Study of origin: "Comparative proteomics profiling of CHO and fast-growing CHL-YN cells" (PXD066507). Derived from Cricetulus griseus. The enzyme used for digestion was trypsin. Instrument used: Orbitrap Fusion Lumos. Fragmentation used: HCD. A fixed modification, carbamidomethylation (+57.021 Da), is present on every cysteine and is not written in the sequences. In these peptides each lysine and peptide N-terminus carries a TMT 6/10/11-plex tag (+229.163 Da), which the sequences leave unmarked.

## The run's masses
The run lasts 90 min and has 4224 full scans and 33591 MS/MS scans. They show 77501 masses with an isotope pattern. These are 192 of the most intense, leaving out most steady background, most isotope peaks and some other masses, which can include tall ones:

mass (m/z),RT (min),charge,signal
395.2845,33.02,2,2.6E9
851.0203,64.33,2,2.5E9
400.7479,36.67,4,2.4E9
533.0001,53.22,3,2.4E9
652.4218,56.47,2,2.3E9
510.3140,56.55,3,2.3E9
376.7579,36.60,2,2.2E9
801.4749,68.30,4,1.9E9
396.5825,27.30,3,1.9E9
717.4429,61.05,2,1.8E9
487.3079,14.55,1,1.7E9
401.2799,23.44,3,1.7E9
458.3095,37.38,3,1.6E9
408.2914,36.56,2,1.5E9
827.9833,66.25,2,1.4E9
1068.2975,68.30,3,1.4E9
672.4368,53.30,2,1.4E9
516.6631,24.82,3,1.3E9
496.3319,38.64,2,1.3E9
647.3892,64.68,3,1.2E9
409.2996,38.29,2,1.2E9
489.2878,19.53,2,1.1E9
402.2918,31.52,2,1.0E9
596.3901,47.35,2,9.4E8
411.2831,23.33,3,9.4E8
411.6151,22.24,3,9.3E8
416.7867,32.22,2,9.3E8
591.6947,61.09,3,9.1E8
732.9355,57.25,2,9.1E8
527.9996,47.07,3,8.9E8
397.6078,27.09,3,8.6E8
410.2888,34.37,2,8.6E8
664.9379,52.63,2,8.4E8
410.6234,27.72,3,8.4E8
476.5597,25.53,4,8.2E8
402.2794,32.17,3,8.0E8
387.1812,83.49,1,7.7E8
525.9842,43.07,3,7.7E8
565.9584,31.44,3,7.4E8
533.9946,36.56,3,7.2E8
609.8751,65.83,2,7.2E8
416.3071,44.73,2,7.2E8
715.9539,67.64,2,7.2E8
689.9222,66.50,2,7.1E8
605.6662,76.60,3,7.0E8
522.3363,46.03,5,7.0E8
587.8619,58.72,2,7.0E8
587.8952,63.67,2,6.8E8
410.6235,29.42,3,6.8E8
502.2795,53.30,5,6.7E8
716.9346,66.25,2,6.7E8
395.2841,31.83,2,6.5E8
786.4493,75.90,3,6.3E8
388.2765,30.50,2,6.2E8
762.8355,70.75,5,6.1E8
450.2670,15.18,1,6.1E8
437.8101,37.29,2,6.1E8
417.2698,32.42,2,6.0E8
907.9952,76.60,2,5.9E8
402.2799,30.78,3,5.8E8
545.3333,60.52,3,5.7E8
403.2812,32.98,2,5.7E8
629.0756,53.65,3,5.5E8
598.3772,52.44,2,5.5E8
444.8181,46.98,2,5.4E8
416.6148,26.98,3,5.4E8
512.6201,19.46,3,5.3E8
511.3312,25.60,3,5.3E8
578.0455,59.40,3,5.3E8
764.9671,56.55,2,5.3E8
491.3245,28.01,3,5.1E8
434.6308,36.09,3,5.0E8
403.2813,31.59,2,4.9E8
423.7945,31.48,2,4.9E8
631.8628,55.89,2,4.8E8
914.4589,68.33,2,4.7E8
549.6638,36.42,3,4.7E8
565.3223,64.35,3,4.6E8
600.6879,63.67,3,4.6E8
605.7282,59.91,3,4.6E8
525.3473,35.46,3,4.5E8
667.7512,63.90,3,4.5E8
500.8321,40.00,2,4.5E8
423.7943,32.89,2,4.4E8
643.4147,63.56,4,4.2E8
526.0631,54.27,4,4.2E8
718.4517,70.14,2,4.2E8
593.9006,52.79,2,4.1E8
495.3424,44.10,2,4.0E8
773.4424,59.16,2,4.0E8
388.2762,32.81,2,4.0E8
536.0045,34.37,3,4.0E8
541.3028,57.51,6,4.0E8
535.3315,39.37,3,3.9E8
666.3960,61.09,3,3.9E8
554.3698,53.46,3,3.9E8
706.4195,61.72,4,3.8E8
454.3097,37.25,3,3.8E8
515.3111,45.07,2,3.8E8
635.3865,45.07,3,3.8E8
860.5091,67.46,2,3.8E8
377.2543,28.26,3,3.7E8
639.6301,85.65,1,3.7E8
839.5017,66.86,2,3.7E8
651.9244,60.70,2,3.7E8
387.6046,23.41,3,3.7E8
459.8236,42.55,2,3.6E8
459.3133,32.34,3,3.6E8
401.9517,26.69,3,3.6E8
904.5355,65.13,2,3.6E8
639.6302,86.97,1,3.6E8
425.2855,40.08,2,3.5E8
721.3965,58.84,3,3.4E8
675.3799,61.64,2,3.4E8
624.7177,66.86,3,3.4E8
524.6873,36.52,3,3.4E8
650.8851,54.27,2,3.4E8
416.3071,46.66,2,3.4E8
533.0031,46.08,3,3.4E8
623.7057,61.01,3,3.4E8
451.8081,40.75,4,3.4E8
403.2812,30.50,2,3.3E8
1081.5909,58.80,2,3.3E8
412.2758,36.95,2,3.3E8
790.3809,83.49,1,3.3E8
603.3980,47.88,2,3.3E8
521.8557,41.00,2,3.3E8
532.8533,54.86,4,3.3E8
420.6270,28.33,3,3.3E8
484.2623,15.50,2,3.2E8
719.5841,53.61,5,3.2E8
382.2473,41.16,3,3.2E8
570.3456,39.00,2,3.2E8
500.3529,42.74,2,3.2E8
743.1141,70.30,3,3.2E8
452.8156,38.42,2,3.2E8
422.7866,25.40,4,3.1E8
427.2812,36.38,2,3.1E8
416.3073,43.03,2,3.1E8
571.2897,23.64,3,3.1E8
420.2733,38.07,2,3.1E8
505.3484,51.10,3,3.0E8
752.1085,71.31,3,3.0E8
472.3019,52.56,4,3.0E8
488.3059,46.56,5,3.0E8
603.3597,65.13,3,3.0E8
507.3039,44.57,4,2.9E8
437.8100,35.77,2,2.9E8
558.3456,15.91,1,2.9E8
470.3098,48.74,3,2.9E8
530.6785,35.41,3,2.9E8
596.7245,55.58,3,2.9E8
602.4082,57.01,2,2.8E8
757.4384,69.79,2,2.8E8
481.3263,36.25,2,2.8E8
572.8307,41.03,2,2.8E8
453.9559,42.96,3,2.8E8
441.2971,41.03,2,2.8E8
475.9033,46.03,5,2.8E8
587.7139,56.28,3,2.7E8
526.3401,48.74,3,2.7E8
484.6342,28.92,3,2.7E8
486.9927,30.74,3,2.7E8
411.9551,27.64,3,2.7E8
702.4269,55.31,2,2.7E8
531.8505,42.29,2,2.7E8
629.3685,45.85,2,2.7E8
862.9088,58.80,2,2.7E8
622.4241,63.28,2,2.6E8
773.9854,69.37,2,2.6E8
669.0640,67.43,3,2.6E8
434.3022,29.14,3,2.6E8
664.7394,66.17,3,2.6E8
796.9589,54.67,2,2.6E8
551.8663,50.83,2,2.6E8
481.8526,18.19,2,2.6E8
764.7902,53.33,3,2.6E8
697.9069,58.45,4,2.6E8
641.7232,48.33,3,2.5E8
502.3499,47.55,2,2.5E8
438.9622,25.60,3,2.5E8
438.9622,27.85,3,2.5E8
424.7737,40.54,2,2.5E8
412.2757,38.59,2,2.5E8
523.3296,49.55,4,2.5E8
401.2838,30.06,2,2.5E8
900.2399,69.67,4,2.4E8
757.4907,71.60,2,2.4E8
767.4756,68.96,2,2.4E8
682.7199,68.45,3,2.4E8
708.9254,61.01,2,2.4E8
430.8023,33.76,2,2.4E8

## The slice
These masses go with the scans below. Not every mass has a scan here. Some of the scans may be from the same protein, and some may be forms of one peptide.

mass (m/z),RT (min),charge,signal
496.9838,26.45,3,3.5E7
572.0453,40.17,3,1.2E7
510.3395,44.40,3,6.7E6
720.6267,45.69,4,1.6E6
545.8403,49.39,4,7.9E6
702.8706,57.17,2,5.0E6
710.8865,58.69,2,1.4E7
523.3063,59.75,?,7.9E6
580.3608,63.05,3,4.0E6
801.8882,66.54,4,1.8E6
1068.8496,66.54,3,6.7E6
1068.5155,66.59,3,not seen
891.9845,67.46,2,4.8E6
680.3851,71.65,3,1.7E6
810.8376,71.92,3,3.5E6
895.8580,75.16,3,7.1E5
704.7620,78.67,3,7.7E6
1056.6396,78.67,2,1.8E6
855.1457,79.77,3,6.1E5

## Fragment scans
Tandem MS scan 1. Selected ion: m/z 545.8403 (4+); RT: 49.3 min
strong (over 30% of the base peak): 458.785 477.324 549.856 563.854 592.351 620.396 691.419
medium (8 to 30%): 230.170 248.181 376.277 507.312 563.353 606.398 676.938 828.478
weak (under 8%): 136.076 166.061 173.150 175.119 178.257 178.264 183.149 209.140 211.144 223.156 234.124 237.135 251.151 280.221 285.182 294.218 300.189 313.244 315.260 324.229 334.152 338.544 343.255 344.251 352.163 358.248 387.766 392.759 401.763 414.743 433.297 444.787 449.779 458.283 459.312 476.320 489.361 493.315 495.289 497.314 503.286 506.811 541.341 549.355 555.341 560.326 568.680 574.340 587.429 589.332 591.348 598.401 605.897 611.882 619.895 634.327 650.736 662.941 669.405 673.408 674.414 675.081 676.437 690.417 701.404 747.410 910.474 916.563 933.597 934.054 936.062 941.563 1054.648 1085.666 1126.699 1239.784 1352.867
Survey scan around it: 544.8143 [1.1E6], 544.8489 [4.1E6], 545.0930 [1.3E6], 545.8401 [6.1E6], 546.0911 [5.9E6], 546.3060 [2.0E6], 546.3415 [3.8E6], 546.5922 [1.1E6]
Annotation: 376.277 (y1) | 477.324 (y2) | 592.351 (y3) | 691.419 (y4) | 828.478 (y5) | 414.743 (y5++) | 941.563 (y6) | 1054.648 (y7) | 587.429 (b1) | 294.218 (b1++) | 358.248 (b2++) | 401.763 (b3++) | 916.563 (b4) | 458.785 (b4++) | 507.312 (b5++) | 1126.699 (b6) | 563.854 (b6++) | 1239.784 (b7) | 620.396 (b7++) | 1352.867 (b8) | 676.938 (b8++) | 497.314 (b9+++) | 568.680 (b11+++) | 459.312 (y2-H2O) | 574.340 (y3-H2O) | 673.408 (y4-H2O) | 392.759 (b3-H2O++) | 449.779 (b4-H2O++) | 555.341 (b6-NH3++) | 611.882 (b7-NH3++) | 541.341 (prec-H2O++++) | 183.149 (internal-PL-CO) | 209.140 (internal-HV-CO) | 211.144 (internal-PL) | 223.156 (internal-IH-CO) | 237.135 (internal-HV) | 251.151 (internal-IH) | 324.229 (internal-PLL) | 352.163 (internal-HVD) | 230.170 (cleaved tag)
Proposed peptide: KQSNPLLIHVDTK
How sure: 99%
From: Prolyl endopeptidase (Prep, A0A9J7FDP9)

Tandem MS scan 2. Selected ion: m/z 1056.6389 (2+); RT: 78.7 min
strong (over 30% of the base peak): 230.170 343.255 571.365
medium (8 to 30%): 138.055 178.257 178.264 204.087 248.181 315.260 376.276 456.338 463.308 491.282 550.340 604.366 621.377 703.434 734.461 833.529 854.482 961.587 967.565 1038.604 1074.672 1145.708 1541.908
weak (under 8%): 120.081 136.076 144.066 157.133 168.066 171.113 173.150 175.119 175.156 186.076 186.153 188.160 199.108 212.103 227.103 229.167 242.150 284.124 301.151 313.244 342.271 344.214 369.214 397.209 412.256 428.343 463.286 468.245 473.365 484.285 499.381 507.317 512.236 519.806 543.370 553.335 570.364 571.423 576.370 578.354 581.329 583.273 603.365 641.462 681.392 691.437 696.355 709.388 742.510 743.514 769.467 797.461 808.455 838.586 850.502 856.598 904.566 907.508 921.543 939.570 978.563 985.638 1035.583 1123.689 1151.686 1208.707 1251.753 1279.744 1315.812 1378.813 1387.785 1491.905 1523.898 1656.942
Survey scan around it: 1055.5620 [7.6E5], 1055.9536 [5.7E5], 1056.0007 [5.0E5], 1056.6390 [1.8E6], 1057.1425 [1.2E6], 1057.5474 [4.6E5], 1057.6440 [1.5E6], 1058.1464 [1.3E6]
Annotation: 376.276 (y1) | 463.308 (y2) | 550.340 (y3) | 621.377 (y4) | 734.461 (y5) | 833.529 (y6) | 904.566 (y7) | 961.587 (y8) | 1074.672 (y9) | 1145.708 (y10) | 1315.812 (y12) | 1541.908 (y14) | 1656.942 (y15) | 343.255 (b1) | 456.338 (b2) | 571.365 (b3) | 797.461 (b5) | 854.482 (b6) | 967.565 (b7) | 1038.604 (b8) | 1151.686 (b9) | 1208.707 (b10) | 1279.744 (b11) | 1378.813 (b12) | 1491.905 (b13) | 603.365 (y4-H2O) | 1523.898 (y14-H2O) | 315.260 (a1) | 428.343 (a2) | 543.370 (a3) | 769.467 (a5) | 939.570 (a7) | 1123.689 (a9) | 1251.753 (a11) | 171.113 (internal-GL) | 199.108 (internal-PE-CO) | 227.103 (internal-PE) | 242.150 (internal-GLA) | 284.124 (internal-PEG) | 397.209 (internal-PEGL) | 468.245 (internal-PEGLA) | 581.329 (internal-PEGLAL) | 230.170 (cleaved tag)
Proposed peptide: ILDPEGLALGAVIASSK
How sure: 99%
From: pre-rRNA processing protein FTSJ3 (Ftsj3, G3HCU9)

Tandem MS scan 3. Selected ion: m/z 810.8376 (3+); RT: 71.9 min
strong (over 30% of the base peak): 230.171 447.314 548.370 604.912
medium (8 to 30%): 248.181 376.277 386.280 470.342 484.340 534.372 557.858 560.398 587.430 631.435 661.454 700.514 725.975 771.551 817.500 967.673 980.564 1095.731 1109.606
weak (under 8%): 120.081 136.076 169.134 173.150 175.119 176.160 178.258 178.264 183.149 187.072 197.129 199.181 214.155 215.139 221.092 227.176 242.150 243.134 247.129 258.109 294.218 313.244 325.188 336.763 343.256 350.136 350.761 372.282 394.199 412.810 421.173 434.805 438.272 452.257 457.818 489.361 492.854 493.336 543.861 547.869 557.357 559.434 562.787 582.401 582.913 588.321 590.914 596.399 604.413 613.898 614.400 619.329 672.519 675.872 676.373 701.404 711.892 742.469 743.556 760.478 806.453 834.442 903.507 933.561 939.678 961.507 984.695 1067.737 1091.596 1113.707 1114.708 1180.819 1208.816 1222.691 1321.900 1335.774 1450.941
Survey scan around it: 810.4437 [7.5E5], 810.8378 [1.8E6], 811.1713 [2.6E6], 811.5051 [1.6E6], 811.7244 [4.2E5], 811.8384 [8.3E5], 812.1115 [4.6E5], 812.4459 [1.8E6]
Annotation: 376.277 (y1) | 447.314 (y2) | 560.398 (y3) | 631.435 (y4) | 760.478 (y5) | 817.500 (y6) | 980.564 (y7) | 1109.606 (y8) | 1222.691 (y9) | 1335.774 (y10) | 587.430 (b1) | 294.218 (b1++) | 700.514 (b2) | 350.761 (b2++) | 771.551 (b3) | 386.280 (b3++) | 434.805 (b4++) | 967.673 (b5) | 484.340 (b5++) | 1095.731 (b6) | 548.370 (b6++) | 1208.816 (b7) | 604.912 (b7++) | 1321.900 (b8) | 661.454 (b8++) | 1450.941 (b9) | 725.975 (b9++) | 742.469 (y5-H2O) | 1091.596 (y8-H2O) | 596.399 (b7-NH3++) | 559.434 (a1) | 672.519 (a2) | 743.556 (a3) | 939.678 (a5) | 1067.737 (a6) | 1180.819 (a7) | 169.134 (internal-PV-CO) | 187.072 (internal-GE) | 197.129 (internal-PV) | 199.181 (internal-IL-CO) | 214.155 (internal-QI-CO) | 215.139 (internal-LE-CO) | 221.092 (internal-YG) | 227.176 (internal-IL) | 242.150 (internal-QI) | 243.134 (internal-LE) | 258.109 (internal-GEA) | 325.188 (internal-PVQ) | 350.136 (internal-EYG) | 421.173 (internal-YGEA) | 438.272 (internal-PVQI) | 136.076 (immonium Y) | 230.171 (cleaved tag)
Proposed peptide: KLAPVQILEYGEAIAK
How sure: 99%
From: Sorbin and SH3 domain-containing protein 1 isoform X18 (Sorbs1, A0A9J7K356)

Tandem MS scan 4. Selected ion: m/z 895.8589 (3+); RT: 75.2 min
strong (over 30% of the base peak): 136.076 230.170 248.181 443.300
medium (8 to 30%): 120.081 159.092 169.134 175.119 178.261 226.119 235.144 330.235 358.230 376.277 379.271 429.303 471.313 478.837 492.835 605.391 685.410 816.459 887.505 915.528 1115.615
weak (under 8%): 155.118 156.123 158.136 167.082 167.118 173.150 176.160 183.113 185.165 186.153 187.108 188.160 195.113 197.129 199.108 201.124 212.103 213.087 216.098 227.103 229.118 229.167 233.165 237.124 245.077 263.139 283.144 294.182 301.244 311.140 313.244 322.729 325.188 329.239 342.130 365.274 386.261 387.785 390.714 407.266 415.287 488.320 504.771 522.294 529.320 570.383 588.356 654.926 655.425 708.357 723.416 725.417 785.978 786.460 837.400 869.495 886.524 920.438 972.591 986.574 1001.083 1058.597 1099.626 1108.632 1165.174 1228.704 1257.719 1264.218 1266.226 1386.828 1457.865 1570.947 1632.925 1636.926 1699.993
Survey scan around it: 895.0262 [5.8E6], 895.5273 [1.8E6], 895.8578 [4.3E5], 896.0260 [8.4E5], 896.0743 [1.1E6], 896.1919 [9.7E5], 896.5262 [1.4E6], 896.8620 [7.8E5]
Annotation: 175.119 (y1) | 488.320 (y4) | 816.459 (y8) | 915.528 (y9) | 1386.828 (y11) | 1457.865 (y12) | 1570.947 (y13) | 785.978 (y13++) | 1699.993 (y14) | 1001.083 (y17++) | 1058.597 (y18++) | 358.230 (b1) | 471.313 (b2) | 570.383 (b3) | 685.410 (b4) | 786.460 (b5) | 887.505 (b6) | 986.574 (b7) | 1115.615 (b8) | 1228.704 (b9) | 1099.626 (b17++) | 869.495 (b6-H2O) | 330.235 (a1) | 230.170 (cleaved tag)
Proposed peptide: QLVDTTVELANKVGAAEIISR
How sure: 99%
From: Splicing factor 3B subunit 1 (Sf3b1, A0A8C2MEL6)

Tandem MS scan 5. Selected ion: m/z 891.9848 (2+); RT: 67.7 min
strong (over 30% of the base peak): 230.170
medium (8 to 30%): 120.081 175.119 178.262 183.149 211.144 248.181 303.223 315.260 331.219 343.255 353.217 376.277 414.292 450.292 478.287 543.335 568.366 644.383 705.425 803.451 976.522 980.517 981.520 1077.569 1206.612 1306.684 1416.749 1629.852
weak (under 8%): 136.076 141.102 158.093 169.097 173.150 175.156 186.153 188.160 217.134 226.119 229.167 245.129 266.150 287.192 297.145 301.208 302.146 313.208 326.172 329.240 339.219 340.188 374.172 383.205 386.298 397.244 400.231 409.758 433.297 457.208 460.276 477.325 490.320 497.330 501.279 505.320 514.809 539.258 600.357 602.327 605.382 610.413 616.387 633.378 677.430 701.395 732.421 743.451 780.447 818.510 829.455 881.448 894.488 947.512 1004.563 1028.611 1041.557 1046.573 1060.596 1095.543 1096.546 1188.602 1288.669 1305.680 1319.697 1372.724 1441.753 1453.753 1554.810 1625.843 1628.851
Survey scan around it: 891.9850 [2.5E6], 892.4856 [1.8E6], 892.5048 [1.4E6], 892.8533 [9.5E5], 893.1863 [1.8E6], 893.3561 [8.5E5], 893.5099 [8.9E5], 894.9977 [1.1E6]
Annotation: 175.119 (y1) | 539.258 (y5) | 881.448 (y9) | 980.517 (y10) | 1095.543 (y11) | 1305.680 (y13) | 331.219 (b1) | 478.287 (b2) | 803.451 (b5) | 1046.573 (b8) | 158.093 (y1-NH3) | 302.146 (y3-NH3) | 460.276 (b2-H2O) | 303.223 (a1) | 450.292 (a2) | 120.081 (immonium F) | 136.076 (immonium Y) | 230.170 (cleaved tag) | 1096.546 (y11 isotope)
Proposed peptide: TFPLDVGSVVGYSGR
How sure: 99%
From: Prolyl endopeptidase (Prep, A0A9J7FDP9)

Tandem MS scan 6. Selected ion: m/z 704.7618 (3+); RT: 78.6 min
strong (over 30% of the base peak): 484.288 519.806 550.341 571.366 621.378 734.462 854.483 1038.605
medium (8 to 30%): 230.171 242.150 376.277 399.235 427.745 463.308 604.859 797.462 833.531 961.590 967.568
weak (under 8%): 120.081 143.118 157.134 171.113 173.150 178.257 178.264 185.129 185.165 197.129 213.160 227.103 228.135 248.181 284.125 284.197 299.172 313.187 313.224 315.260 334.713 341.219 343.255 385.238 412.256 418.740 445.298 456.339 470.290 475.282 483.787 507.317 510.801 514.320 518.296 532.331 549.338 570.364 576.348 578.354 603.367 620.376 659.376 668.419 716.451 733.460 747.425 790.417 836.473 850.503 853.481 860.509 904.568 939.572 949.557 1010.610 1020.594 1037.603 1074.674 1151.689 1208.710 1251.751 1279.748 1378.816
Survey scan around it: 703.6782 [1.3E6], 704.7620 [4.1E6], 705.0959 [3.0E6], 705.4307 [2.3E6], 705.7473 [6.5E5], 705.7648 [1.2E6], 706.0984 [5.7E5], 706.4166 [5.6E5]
Same neutral mass as scan 2, at another charge and at about the same time. The peaks in common include that scan's y2, y3, y4, y5, y6, y7, y8 and y9.
Annotation: 376.277 (y1) | 463.308 (y2) | 550.341 (y3) | 621.378 (y4) | 734.462 (y5) | 833.531 (y6) | 904.568 (y7) | 961.590 (y8) | 1074.674 (y9) | 343.255 (b1) | 456.339 (b2) | 571.366 (b3) | 668.419 (b4) | 797.462 (b5) | 854.483 (b6) | 967.568 (b7) | 1038.605 (b8) | 1151.689 (b9) | 1208.710 (b10) | 1279.748 (b11) | 1378.816 (b12) | 445.298 (y2-H2O) | 532.331 (y3-H2O) | 603.367 (y4-H2O) | 716.451 (y5-H2O) | 836.473 (b6-H2O) | 949.557 (b7-H2O) | 1020.594 (b8-H2O) | 315.260 (a1) | 939.572 (a7) | 1010.610 (a8) | 1251.751 (a11) | 143.118 (internal-GL-CO) | 157.134 (internal-LA-CO) | 171.113 (internal-GL) | 185.129 (internal-LA) | 185.165 (internal-VI-CO) | 213.160 (internal-VI) | 227.103 (internal-PE) | 228.135 (internal-GAV) | 242.150 (internal-GLA) | 284.125 (internal-PEG) | 284.197 (internal-AVI) | 313.187 (internal-ALGA) | 341.219 (internal-LGAV) | 230.171 (cleaved tag)
Proposed peptide: ILDPEGLALGAVIASSK
How sure: 99%
From: pre-rRNA processing protein FTSJ3 (Ftsj3, G3HCU9)

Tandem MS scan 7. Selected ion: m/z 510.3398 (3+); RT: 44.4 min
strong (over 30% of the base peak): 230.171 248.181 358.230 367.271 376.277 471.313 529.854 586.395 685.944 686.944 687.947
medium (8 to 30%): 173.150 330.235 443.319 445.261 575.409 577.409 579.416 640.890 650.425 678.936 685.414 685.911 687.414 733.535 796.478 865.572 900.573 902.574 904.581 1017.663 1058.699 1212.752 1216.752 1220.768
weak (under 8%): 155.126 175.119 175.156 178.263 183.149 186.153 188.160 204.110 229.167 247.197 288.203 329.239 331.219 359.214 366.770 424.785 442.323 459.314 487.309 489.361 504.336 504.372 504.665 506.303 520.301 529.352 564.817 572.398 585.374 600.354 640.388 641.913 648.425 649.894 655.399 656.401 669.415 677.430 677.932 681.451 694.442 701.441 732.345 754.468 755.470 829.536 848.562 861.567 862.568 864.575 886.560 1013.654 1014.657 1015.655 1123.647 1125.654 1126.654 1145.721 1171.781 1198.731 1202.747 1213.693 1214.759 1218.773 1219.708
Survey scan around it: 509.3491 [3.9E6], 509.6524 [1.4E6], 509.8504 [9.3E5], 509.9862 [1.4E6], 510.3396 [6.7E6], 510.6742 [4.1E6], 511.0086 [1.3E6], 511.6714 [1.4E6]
Annotation: 376.277 (y1) | 733.535 (y2) | 367.271 (y2++) | 848.562 (y3) | 424.785 (y3++) | 1058.699 (y5) | 529.854 (y5++) | 1171.781 (y6) | 586.395 (y6++) | 358.230 (b1) | 471.313 (b2) | 681.451 (b4) | 796.478 (b5) | 330.235 (a1) | 443.319 (a2) | 504.336 (prec-H2O+++) | 504.665 (prec-NH3+++) | 230.171 (cleaved tag)
Proposed peptide: QLPIDKK
How sure: 95%
From: pre-rRNA processing protein FTSJ3 (Ftsj3, G3HCU9)

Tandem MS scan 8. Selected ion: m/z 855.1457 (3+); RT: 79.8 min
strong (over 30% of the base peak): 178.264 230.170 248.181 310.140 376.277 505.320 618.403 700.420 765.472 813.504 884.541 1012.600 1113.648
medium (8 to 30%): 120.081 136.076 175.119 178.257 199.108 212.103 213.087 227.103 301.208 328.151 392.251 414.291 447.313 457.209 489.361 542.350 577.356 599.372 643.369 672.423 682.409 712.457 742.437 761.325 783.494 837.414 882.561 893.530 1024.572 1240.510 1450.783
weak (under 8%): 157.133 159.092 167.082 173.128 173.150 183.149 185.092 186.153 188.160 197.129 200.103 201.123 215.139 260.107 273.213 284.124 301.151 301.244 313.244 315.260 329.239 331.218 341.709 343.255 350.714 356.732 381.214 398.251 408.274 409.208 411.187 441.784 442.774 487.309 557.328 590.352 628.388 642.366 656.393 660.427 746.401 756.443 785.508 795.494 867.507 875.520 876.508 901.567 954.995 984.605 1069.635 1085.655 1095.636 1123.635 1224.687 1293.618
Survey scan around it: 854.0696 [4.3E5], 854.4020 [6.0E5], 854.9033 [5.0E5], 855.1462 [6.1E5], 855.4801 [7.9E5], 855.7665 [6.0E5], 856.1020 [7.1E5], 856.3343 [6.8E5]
Annotation: 376.277 (y1) | 505.320 (y2) | 618.403 (y3) | 765.472 (y4) | 893.530 (y5) | 1024.572 (y6) | 1123.635 (y7) | 1224.687 (y8) | 1450.783 (y10) | 301.208 (b1) | 414.291 (b2) | 542.350 (b3) | 599.372 (b4) | 700.420 (b5) | 813.504 (b6) | 884.541 (b7) | 1012.600 (b8) | 1113.648 (b9) | 487.309 (y2-H2O) | 875.520 (y5-H2O) | 876.508 (y5-NH3) | 682.409 (b5-H2O) | 795.494 (b6-H2O) | 867.507 (b7-NH3) | 1095.636 (b9-H2O) | 273.213 (a1) | 672.423 (a5) | 785.508 (a6) | 984.605 (a8) | 1085.655 (a9) | 173.128 (internal-TV-CO) | 197.129 (internal-TI-H2O) | 199.108 (internal-TP) | 200.103 (internal-AQ) | 201.123 (internal-TV) | 215.139 (internal-TI) | 227.103 (internal-PE) | 260.107 (internal-MQ) | 301.151 (internal-AQT) | 310.140 (internal-TPE-H2O) | 328.151 (internal-TPE) | 120.081 (immonium F) | 230.170 (cleaved tag)
Proposed peptide: ALQGTIAQTPETVMQFLEK
How sure: 99%
From: Mitochondrial intermediate peptidase (Mipep, G3H8R2)

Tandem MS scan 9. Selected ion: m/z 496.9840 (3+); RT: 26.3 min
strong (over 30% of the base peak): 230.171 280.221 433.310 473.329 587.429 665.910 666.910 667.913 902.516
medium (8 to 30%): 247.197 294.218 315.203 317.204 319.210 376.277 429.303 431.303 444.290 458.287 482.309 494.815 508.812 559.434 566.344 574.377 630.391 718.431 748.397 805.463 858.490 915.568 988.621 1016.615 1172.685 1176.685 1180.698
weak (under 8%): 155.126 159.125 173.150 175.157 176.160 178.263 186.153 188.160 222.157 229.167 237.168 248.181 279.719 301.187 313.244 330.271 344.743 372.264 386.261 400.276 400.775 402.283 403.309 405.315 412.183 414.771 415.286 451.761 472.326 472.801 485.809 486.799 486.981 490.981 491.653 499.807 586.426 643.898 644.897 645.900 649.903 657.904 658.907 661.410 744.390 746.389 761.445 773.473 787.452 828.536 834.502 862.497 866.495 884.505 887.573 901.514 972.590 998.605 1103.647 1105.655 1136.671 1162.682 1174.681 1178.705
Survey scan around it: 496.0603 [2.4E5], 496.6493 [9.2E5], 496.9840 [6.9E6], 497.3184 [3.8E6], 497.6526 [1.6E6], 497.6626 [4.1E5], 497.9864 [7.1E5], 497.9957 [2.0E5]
Annotation: 376.277 (y1) | 473.329 (y2) | 237.168 (y2++) | 574.377 (y3) | 661.410 (y4) | 718.431 (y5) | 805.463 (y6) | 902.516 (y7) | 451.761 (y7++) | 587.429 (b1) | 294.218 (b1++) | 386.261 (b3++) | 828.536 (b4) | 414.771 (b4++) | 915.568 (b5) | 458.287 (b5++) | 1016.615 (b6) | 508.812 (b6++) | 787.452 (y6-H2O) | 884.505 (y7-H2O) | 998.605 (b6-H2O) | 499.807 (b6-H2O++) | 559.434 (a1) | 887.573 (a5) | 988.621 (a6) | 490.981 (prec-H2O+++) | 230.171 (cleaved tag)
Proposed peptide: KPSGSTPK
How sure: 99%
From: Histone H1.5-like protein (H671_3g10589, A0A061IB71)

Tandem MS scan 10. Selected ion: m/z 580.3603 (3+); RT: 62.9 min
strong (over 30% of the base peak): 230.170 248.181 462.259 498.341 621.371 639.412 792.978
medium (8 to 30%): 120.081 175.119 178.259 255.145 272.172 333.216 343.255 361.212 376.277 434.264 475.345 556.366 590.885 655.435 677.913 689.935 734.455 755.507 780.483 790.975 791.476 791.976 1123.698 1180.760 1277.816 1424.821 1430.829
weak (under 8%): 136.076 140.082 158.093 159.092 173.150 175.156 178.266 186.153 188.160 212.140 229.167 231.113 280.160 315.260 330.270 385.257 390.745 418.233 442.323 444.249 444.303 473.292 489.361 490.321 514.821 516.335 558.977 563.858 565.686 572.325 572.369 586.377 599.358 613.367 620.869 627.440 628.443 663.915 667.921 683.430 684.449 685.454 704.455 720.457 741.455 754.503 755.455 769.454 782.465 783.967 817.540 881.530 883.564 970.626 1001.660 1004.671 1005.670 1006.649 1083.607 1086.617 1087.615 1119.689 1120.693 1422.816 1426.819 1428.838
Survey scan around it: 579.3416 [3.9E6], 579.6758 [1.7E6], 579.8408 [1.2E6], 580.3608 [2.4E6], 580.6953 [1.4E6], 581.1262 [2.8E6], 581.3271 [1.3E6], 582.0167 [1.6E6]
Annotation: 175.119 (y1) | 272.172 (y2) | 385.257 (y3) | 498.341 (y4) | 613.367 (y5) | 970.626 (y6) | 1180.760 (y8) | 590.885 (y8++) | 1277.816 (y9) | 639.412 (y9++) | 689.935 (y10++) | 361.212 (b1) | 462.259 (b2) | 769.454 (b5) | 563.858 (b6++) | 621.371 (b7++) | 677.913 (b8++) | 734.455 (b9++) | 158.093 (y1-NH3) | 255.145 (y2-NH3) | 444.249 (b2-H2O) | 333.216 (a1) | 434.264 (a2) | 741.455 (a5) | 586.377 (internal-IKD) | 683.430 (internal-PIKD) | 780.483 (internal-PPIKD) | 230.170 (cleaved tag)
Proposed peptide: MTPPIKDLLPR
How sure: 99%
From: Splicing factor 3B subunit 1 (Sf3b1, A0A8C2MEL6)

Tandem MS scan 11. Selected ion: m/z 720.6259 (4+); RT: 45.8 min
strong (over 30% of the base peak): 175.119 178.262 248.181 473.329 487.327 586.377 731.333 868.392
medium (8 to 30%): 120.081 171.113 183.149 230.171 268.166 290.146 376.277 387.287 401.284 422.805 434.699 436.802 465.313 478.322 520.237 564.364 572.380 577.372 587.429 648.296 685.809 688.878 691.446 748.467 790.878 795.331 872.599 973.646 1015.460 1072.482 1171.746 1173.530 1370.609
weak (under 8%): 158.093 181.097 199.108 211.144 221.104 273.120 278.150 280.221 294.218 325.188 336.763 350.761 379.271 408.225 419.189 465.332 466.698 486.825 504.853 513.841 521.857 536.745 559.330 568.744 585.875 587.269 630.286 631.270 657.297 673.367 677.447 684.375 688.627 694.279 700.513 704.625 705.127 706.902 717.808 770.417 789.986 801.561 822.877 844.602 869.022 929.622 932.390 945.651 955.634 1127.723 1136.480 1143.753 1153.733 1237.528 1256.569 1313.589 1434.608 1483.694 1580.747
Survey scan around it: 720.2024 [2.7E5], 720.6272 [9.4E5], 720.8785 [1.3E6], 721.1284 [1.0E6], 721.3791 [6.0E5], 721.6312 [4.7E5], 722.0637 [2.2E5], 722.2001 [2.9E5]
Annotation: 175.119 (y1) | 290.146 (y2) | 419.189 (y3) | 520.237 (y4) | 648.296 (y5) | 795.331 (y6) | 932.390 (y7) | 466.698 (y7++) | 1136.480 (y9) | 568.744 (y9++) | 1237.528 (y10) | 587.429 (b1) | 294.218 (b1++) | 700.513 (b2) | 350.761 (b2++) | 801.561 (b3) | 401.284 (b3++) | 872.599 (b4) | 436.802 (b4++) | 973.646 (b5) | 487.327 (b5++) | 1171.746 (b7) | 586.377 (b7++) | 691.446 (b9++) | 748.467 (b11++) | 158.093 (y1-NH3) | 273.120 (y2-NH3) | 630.286 (y5-H2O) | 631.270 (y5-NH3) | 731.333 (y6-CH4SO) | 868.392 (y7-CH4SO) | 434.699 (y7-CH4SO++) | 1015.460 (y8-CH4SO) | 1072.482 (y9-CH4SO) | 536.745 (y9-CH4SO++) | 1173.530 (y10-CH4SO) | 1434.608 (y13-CH4SO) | 955.634 (b5-H2O) | 478.322 (b5-H2O++) | 1153.733 (b7-H2O) | 577.372 (b7-H2O++) | 844.602 (a4) | 945.651 (a5) | 1143.753 (a7) | 704.625 (prec-CH4SO++++) | 171.113 (internal-LG) | 181.097 (internal-TP-H2O) | 183.149 (internal-PL-CO) | 199.108 (internal-TP) | 211.144 (internal-PL) | 268.166 (internal-PLG) | 325.188 (internal-PLGG) | 120.081 (immonium F) | 230.171 (cleaved tag)
Proposed peptide: KLTATPTPLGGM[Oxidation]TGFHM[Oxidation]QTEDR
How sure: 99%
From: Splicing factor 3B subunit 1 (Sf3b1, A0A8C2MEL6)

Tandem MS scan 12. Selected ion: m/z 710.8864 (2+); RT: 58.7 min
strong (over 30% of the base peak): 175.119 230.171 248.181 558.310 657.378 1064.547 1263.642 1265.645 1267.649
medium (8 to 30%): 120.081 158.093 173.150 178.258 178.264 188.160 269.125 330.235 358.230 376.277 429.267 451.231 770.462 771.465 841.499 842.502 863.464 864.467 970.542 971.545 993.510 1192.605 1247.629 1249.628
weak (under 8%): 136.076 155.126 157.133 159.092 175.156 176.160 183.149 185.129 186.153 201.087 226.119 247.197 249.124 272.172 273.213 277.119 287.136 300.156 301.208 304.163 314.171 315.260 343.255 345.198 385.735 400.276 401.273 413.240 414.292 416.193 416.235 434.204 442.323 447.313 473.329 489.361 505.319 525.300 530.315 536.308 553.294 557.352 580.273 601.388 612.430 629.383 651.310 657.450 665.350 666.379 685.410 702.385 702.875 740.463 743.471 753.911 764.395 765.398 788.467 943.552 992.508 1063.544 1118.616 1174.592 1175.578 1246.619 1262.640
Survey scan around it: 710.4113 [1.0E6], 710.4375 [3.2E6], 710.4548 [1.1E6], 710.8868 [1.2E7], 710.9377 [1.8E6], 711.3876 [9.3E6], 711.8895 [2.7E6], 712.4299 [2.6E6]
Annotation: 175.119 (y1) | 304.163 (y2) | 451.231 (y3) | 580.273 (y4) | 651.310 (y5) | 764.395 (y6) | 863.464 (y7) | 992.508 (y8) | 1063.544 (y9) | 358.230 (b1) | 429.267 (b2) | 558.310 (b3) | 657.378 (b4) | 770.462 (b5) | 841.499 (b6) | 970.542 (b7) | 158.093 (y1-NH3) | 287.136 (y2-NH3) | 434.204 (y3-NH3) | 330.235 (a1) | 401.273 (a2) | 530.315 (a3) | 629.383 (a4) | 300.156 (internal-AEV) | 314.171 (internal-LAE) | 413.240 (internal-AEVL) | 120.081 (immonium F) | 230.171 (cleaved tag)
Proposed peptide: QAEVLAEFER
How sure: 99%
From: U4/U6 small nuclear ribonucleoprotein Prp4 (Prpf4, G3HI03)

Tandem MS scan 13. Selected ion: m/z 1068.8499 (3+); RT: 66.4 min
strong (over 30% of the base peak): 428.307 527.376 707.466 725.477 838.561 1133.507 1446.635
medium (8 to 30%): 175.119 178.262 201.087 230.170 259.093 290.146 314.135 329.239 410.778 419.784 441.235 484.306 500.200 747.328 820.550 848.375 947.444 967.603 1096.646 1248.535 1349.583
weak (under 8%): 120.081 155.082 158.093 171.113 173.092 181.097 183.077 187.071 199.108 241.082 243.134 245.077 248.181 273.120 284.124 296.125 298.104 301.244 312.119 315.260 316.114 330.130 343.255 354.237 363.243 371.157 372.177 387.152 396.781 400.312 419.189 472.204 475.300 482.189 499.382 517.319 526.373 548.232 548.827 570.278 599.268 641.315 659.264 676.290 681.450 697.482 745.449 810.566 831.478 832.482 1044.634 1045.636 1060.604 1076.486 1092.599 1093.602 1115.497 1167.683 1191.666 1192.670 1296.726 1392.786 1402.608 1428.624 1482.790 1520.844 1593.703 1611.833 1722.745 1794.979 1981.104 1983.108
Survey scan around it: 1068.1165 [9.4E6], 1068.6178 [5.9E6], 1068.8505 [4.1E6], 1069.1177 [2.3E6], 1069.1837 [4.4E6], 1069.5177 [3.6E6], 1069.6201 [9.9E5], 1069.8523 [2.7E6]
Annotation: 175.119 (y1) | 290.146 (y2) | 419.189 (y3) | 548.232 (y4) | 676.290 (y5) | 747.328 (y6) | 848.375 (y7) | 947.444 (y8) | 1076.486 (y9) | 1133.507 (y10) | 1248.535 (y11) | 1349.583 (y12) | 1446.635 (y13) | 1593.703 (y14) | 1722.745 (y15) | 329.239 (b1) | 428.307 (b2) | 527.376 (b3) | 725.477 (b5) | 838.561 (b6) | 967.603 (b7) | 1096.646 (b8) | 1167.683 (b9) | 1296.726 (b10) | 1482.790 (b12) | 1611.833 (b13) | 158.093 (y1-NH3) | 273.120 (y2-NH3) | 659.264 (y5-NH3) | 1115.497 (y10-H2O) | 1428.624 (y13-H2O) | 707.466 (b5-H2O) | 820.550 (b6-H2O) | 301.244 (a1) | 400.312 (a2) | 499.382 (a3) | 697.482 (a5) | 810.566 (a6) | 155.082 (internal-TA-H2O) | 171.113 (internal-PT-CO) | 173.092 (internal-TA) | 181.097 (internal-PT-H2O) | 183.077 (internal-EA-H2O) | 187.071 (internal-AD) | 199.108 (internal-PT) | 201.087 (internal-EA) | 241.082 (internal-EE-H2O) | 243.134 (internal-IE) | 245.077 (internal-DE) | 259.093 (internal-EE) | 296.125 (internal-PTD-H2O) | 298.104 (internal-EAD-H2O) | 312.119 (internal-EEA-H2O) | 314.135 (internal-PTD) | 316.114 (internal-EAD) | 330.130 (internal-EEA) | 371.157 (internal-PTDG) | 372.177 (internal-IEE) | 387.152 (internal-QEE) | 441.235 (internal-PTIE) | 500.200 (internal-PTDGE) | 570.278 (internal-PTIEE) | 599.268 (internal-PTDGEV) | 641.315 (internal-PTIEEA) | 120.081 (immonium F) | 230.170 (cleaved tag)
Proposed peptide: VVVPTIEEAEADEFPTDGEVTAQEEDR
How sure: 99%
From: Pescadillo homolog (Pes1, A0A9J7EZ23)

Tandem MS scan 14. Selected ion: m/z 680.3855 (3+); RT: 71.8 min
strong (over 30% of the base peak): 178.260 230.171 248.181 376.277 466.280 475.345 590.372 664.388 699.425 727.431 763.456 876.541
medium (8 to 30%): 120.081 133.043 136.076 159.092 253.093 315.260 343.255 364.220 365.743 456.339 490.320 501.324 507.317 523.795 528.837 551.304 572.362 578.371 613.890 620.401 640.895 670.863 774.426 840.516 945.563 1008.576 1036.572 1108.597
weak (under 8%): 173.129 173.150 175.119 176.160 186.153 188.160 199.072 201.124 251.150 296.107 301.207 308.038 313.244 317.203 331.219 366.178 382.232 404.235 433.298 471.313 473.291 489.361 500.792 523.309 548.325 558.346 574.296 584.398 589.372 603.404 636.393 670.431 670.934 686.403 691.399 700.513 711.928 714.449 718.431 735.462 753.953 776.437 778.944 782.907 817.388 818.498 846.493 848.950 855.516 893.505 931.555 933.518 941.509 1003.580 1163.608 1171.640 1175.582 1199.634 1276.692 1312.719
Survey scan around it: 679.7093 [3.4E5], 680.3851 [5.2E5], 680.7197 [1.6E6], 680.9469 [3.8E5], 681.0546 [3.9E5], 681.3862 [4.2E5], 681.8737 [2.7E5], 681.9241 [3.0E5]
Annotation: 376.277 (y1) | 475.345 (y2) | 590.372 (y3) | 727.431 (y4) | 364.220 (y4++) | 840.516 (y5) | 1003.580 (y6) | 1163.608 (y7) | 1276.692 (y8) | 317.203 (b1) | 404.235 (b2) | 551.304 (b3) | 664.388 (b4) | 763.456 (b5) | 876.541 (b6) | 1036.572 (b7) | 1199.634 (b8) | 1312.719 (b9) | 782.907 (b11++) | 572.362 (y3-H2O) | 523.309 (a3) | 636.393 (a4) | 735.462 (a5) | 1008.576 (a7) | 1171.640 (a8) | 251.150 (internal-LH) | 253.093 (internal-HD) | 366.178 (internal-LHD) | 120.081 (immonium F) | 133.043 (immonium C(cam)) | 136.076 (immonium Y) | 230.171 (cleaved tag)
Proposed peptide: SSFLVLCYLHDVK
How sure: 99%
From: Prolyl endopeptidase (Prep, A0A9J7FDP9)

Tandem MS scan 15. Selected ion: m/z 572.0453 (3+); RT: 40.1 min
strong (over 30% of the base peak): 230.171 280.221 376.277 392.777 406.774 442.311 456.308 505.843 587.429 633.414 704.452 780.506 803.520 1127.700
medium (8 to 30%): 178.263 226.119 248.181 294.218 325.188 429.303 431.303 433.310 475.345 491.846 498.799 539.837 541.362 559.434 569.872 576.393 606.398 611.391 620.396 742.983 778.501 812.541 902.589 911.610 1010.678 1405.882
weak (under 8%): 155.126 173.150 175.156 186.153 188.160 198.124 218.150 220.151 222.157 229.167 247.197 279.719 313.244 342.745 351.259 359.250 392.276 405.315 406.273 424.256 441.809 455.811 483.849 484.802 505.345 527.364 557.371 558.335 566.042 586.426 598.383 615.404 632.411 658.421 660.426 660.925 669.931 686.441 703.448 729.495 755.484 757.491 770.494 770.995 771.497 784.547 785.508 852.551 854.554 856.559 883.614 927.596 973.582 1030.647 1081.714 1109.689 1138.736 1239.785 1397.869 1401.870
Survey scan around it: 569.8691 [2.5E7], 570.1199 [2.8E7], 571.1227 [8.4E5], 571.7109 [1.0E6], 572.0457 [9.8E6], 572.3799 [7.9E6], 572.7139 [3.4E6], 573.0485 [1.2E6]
Annotation: 376.277 (y1) | 475.345 (y2) | 576.393 (y3) | 633.414 (y4) | 704.452 (y5) | 803.520 (y6) | 902.589 (y7) | 1030.647 (y8) | 1127.700 (y9) | 587.429 (b1) | 294.218 (b1++) | 342.745 (b2++) | 812.541 (b3) | 406.774 (b3++) | 911.610 (b4) | 456.308 (b4++) | 1010.678 (b5) | 505.843 (b5++) | 1081.714 (b6) | 541.362 (b6++) | 1138.736 (b7) | 569.872 (b7++) | 1239.785 (b8) | 620.396 (b8++) | 669.931 (b9++) | 359.250 (y1-NH3) | 615.404 (y4-H2O) | 686.441 (y5-H2O) | 785.508 (y6-H2O) | 1109.689 (y9-H2O) | 611.391 (b8-H2O++) | 660.925 (b9-H2O++) | 559.434 (a1) | 784.547 (a3) | 883.614 (a4) | 566.042 (prec-H2O+++) | 198.124 (internal-PQ-CO) | 226.119 (internal-PQ) | 325.188 (internal-PQV) | 424.256 (internal-PQVV) | 230.171 (cleaved tag)
Proposed peptide: KPQVVAGTVK
How sure: 99%
From: Pescadillo homolog (Pes1, A0A9J7EZ23)

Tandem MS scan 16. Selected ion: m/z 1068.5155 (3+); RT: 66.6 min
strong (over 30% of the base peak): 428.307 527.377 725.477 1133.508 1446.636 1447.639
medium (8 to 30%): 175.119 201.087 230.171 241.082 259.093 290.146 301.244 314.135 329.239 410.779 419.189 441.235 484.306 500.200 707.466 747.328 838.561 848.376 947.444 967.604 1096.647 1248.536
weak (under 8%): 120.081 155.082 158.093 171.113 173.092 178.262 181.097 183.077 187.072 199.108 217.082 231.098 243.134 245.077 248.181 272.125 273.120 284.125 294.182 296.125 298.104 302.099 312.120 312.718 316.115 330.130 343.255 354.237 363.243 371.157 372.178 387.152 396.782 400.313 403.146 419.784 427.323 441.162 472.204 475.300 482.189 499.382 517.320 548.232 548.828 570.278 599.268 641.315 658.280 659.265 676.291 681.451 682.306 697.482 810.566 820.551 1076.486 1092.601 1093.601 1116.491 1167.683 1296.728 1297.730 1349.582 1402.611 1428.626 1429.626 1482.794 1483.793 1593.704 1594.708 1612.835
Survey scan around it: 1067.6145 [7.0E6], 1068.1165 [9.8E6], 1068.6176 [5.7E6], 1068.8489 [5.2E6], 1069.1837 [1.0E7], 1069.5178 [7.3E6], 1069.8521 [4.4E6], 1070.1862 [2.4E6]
Annotation: 175.119 (y1) | 290.146 (y2) | 419.189 (y3) | 548.232 (y4) | 676.291 (y5) | 747.328 (y6) | 848.376 (y7) | 947.444 (y8) | 1076.486 (y9) | 1133.508 (y10) | 1248.536 (y11) | 1349.582 (y12) | 1446.636 (y13) | 1593.704 (y14) | 329.239 (b1) | 428.307 (b2) | 527.377 (b3) | 725.477 (b5) | 838.561 (b6) | 967.604 (b7) | 1096.647 (b8) | 1167.683 (b9) | 1296.728 (b10) | 158.093 (y1-NH3) | 273.120 (y2-NH3) | 658.280 (y5-H2O) | 659.265 (y5-NH3) | 1116.491 (y10-NH3) | 1428.626 (y13-H2O) | 707.466 (b5-H2O) | 820.551 (b6-H2O) | 301.244 (a1) | 400.313 (a2) | 499.382 (a3) | 697.482 (a5) | 810.566 (a6) | 155.082 (internal-TA-H2O) | 171.113 (internal-PT-CO) | 173.092 (internal-TA) | 181.097 (internal-PT-H2O) | 183.077 (internal-EA-H2O) | 187.072 (internal-GE) | 199.108 (internal-PT) | 201.087 (internal-EA) | 217.082 (internal-TD) | 231.098 (internal-EE-CO) | 241.082 (internal-EE-H2O) | 243.134 (internal-IE) | 245.077 (internal-ED) | 259.093 (internal-EE) | 272.125 (internal-AEA) | 296.125 (internal-PTD-H2O) | 302.099 (internal-DGE) | 312.120 (internal-EEA-H2O) | 314.135 (internal-PTD) | 330.130 (internal-EEA) | 371.157 (internal-PTDG) | 372.178 (internal-IEE) | 387.152 (internal-QEE) | 403.146 (internal-TDGE) | 441.235 (internal-PTIE) | 500.200 (internal-PTDGE) | 570.278 (internal-PTIEE) | 599.268 (internal-PTDGEV) | 641.315 (internal-PTIEEA) | 120.081 (immonium F) | 230.171 (cleaved tag) | 1297.730 (b10 isotope) | 1429.626 (y13-H2O isotope) | 1447.639 (y13 isotope) | 1594.708 (y14 isotope)
Proposed peptide: VVVPTIEEAEANEFPTDGEVTAQEEDR
How sure: 99%
From: a variant or close relative of Pescadillo homolog (Pes1, A0A9J7EZ23)

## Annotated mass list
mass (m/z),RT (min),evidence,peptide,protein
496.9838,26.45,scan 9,KPSGSTPK,Histone H1.5-like protein (A0A061IB71)
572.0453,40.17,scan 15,KPQVVAGTVK,Pes1
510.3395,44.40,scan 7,QLPIDKK,Ftsj3
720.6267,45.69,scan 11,KLTATPTPLGGM[Oxidation]TGFHM[Oxidation]QTEDR,Sf3b1
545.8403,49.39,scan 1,KQSNPLLIHVDTK,Prep
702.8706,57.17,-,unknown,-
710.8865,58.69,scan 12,QAEVLAEFER,Prpf4
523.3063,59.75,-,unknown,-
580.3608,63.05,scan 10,MTPPIKDLLPR,Sf3b1
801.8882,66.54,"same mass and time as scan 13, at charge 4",VVVPTIEEAEADEFPTDGEVTAQEEDR,Pes1
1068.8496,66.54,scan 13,VVVPTIEEAEADEFPTDGEVTAQEEDR,Pes1
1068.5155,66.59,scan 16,VVVPTIEEAEANEFPTDGEVTAQEEDR,a variant or close relative of Pes1
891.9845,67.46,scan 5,TFPLDVGSVVGYSGR,Prep
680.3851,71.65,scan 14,SSFLVLCYLHDVK,Prep
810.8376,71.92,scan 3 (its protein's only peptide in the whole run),KLAPVQILEYGEAIAK,Sorbs1 (rests on one peptide)
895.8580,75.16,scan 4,QLVDTTVELANKVGAAEIISR,Sf3b1
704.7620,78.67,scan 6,ILDPEGLALGAVIASSK,Ftsj3
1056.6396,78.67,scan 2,ILDPEGLALGAVIASSK,Ftsj3
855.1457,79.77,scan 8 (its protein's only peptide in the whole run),ALQGTIAQTPETVMQFLEK,Mipep (rests on one peptide)

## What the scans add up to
- Scans 1, 5 and 14: 3 peptides of Prolyl endopeptidase (Prep, A0A9J7FDP9). These scans cover residues 346-358, 374-388 and 694-706 of its 739 residues.
- Scans 2, 6 and 7: 2 peptides of pre-rRNA processing protein FTSJ3 (Ftsj3, G3HCU9). These scans cover residues 645-661 and 699-705 of its 830 residues.
- Scans 4, 10 and 11: 3 peptides of Splicing factor 3B subunit 1 (Sf3b1, A0A8C2MEL6). These scans cover residues 431-452, 833-853 and 1010-1020 of its 1305 residues.
- Scans 13, 15 and 16: 3 peptides of Pescadillo homolog (Pes1, A0A9J7EZ23) or of its close relatives.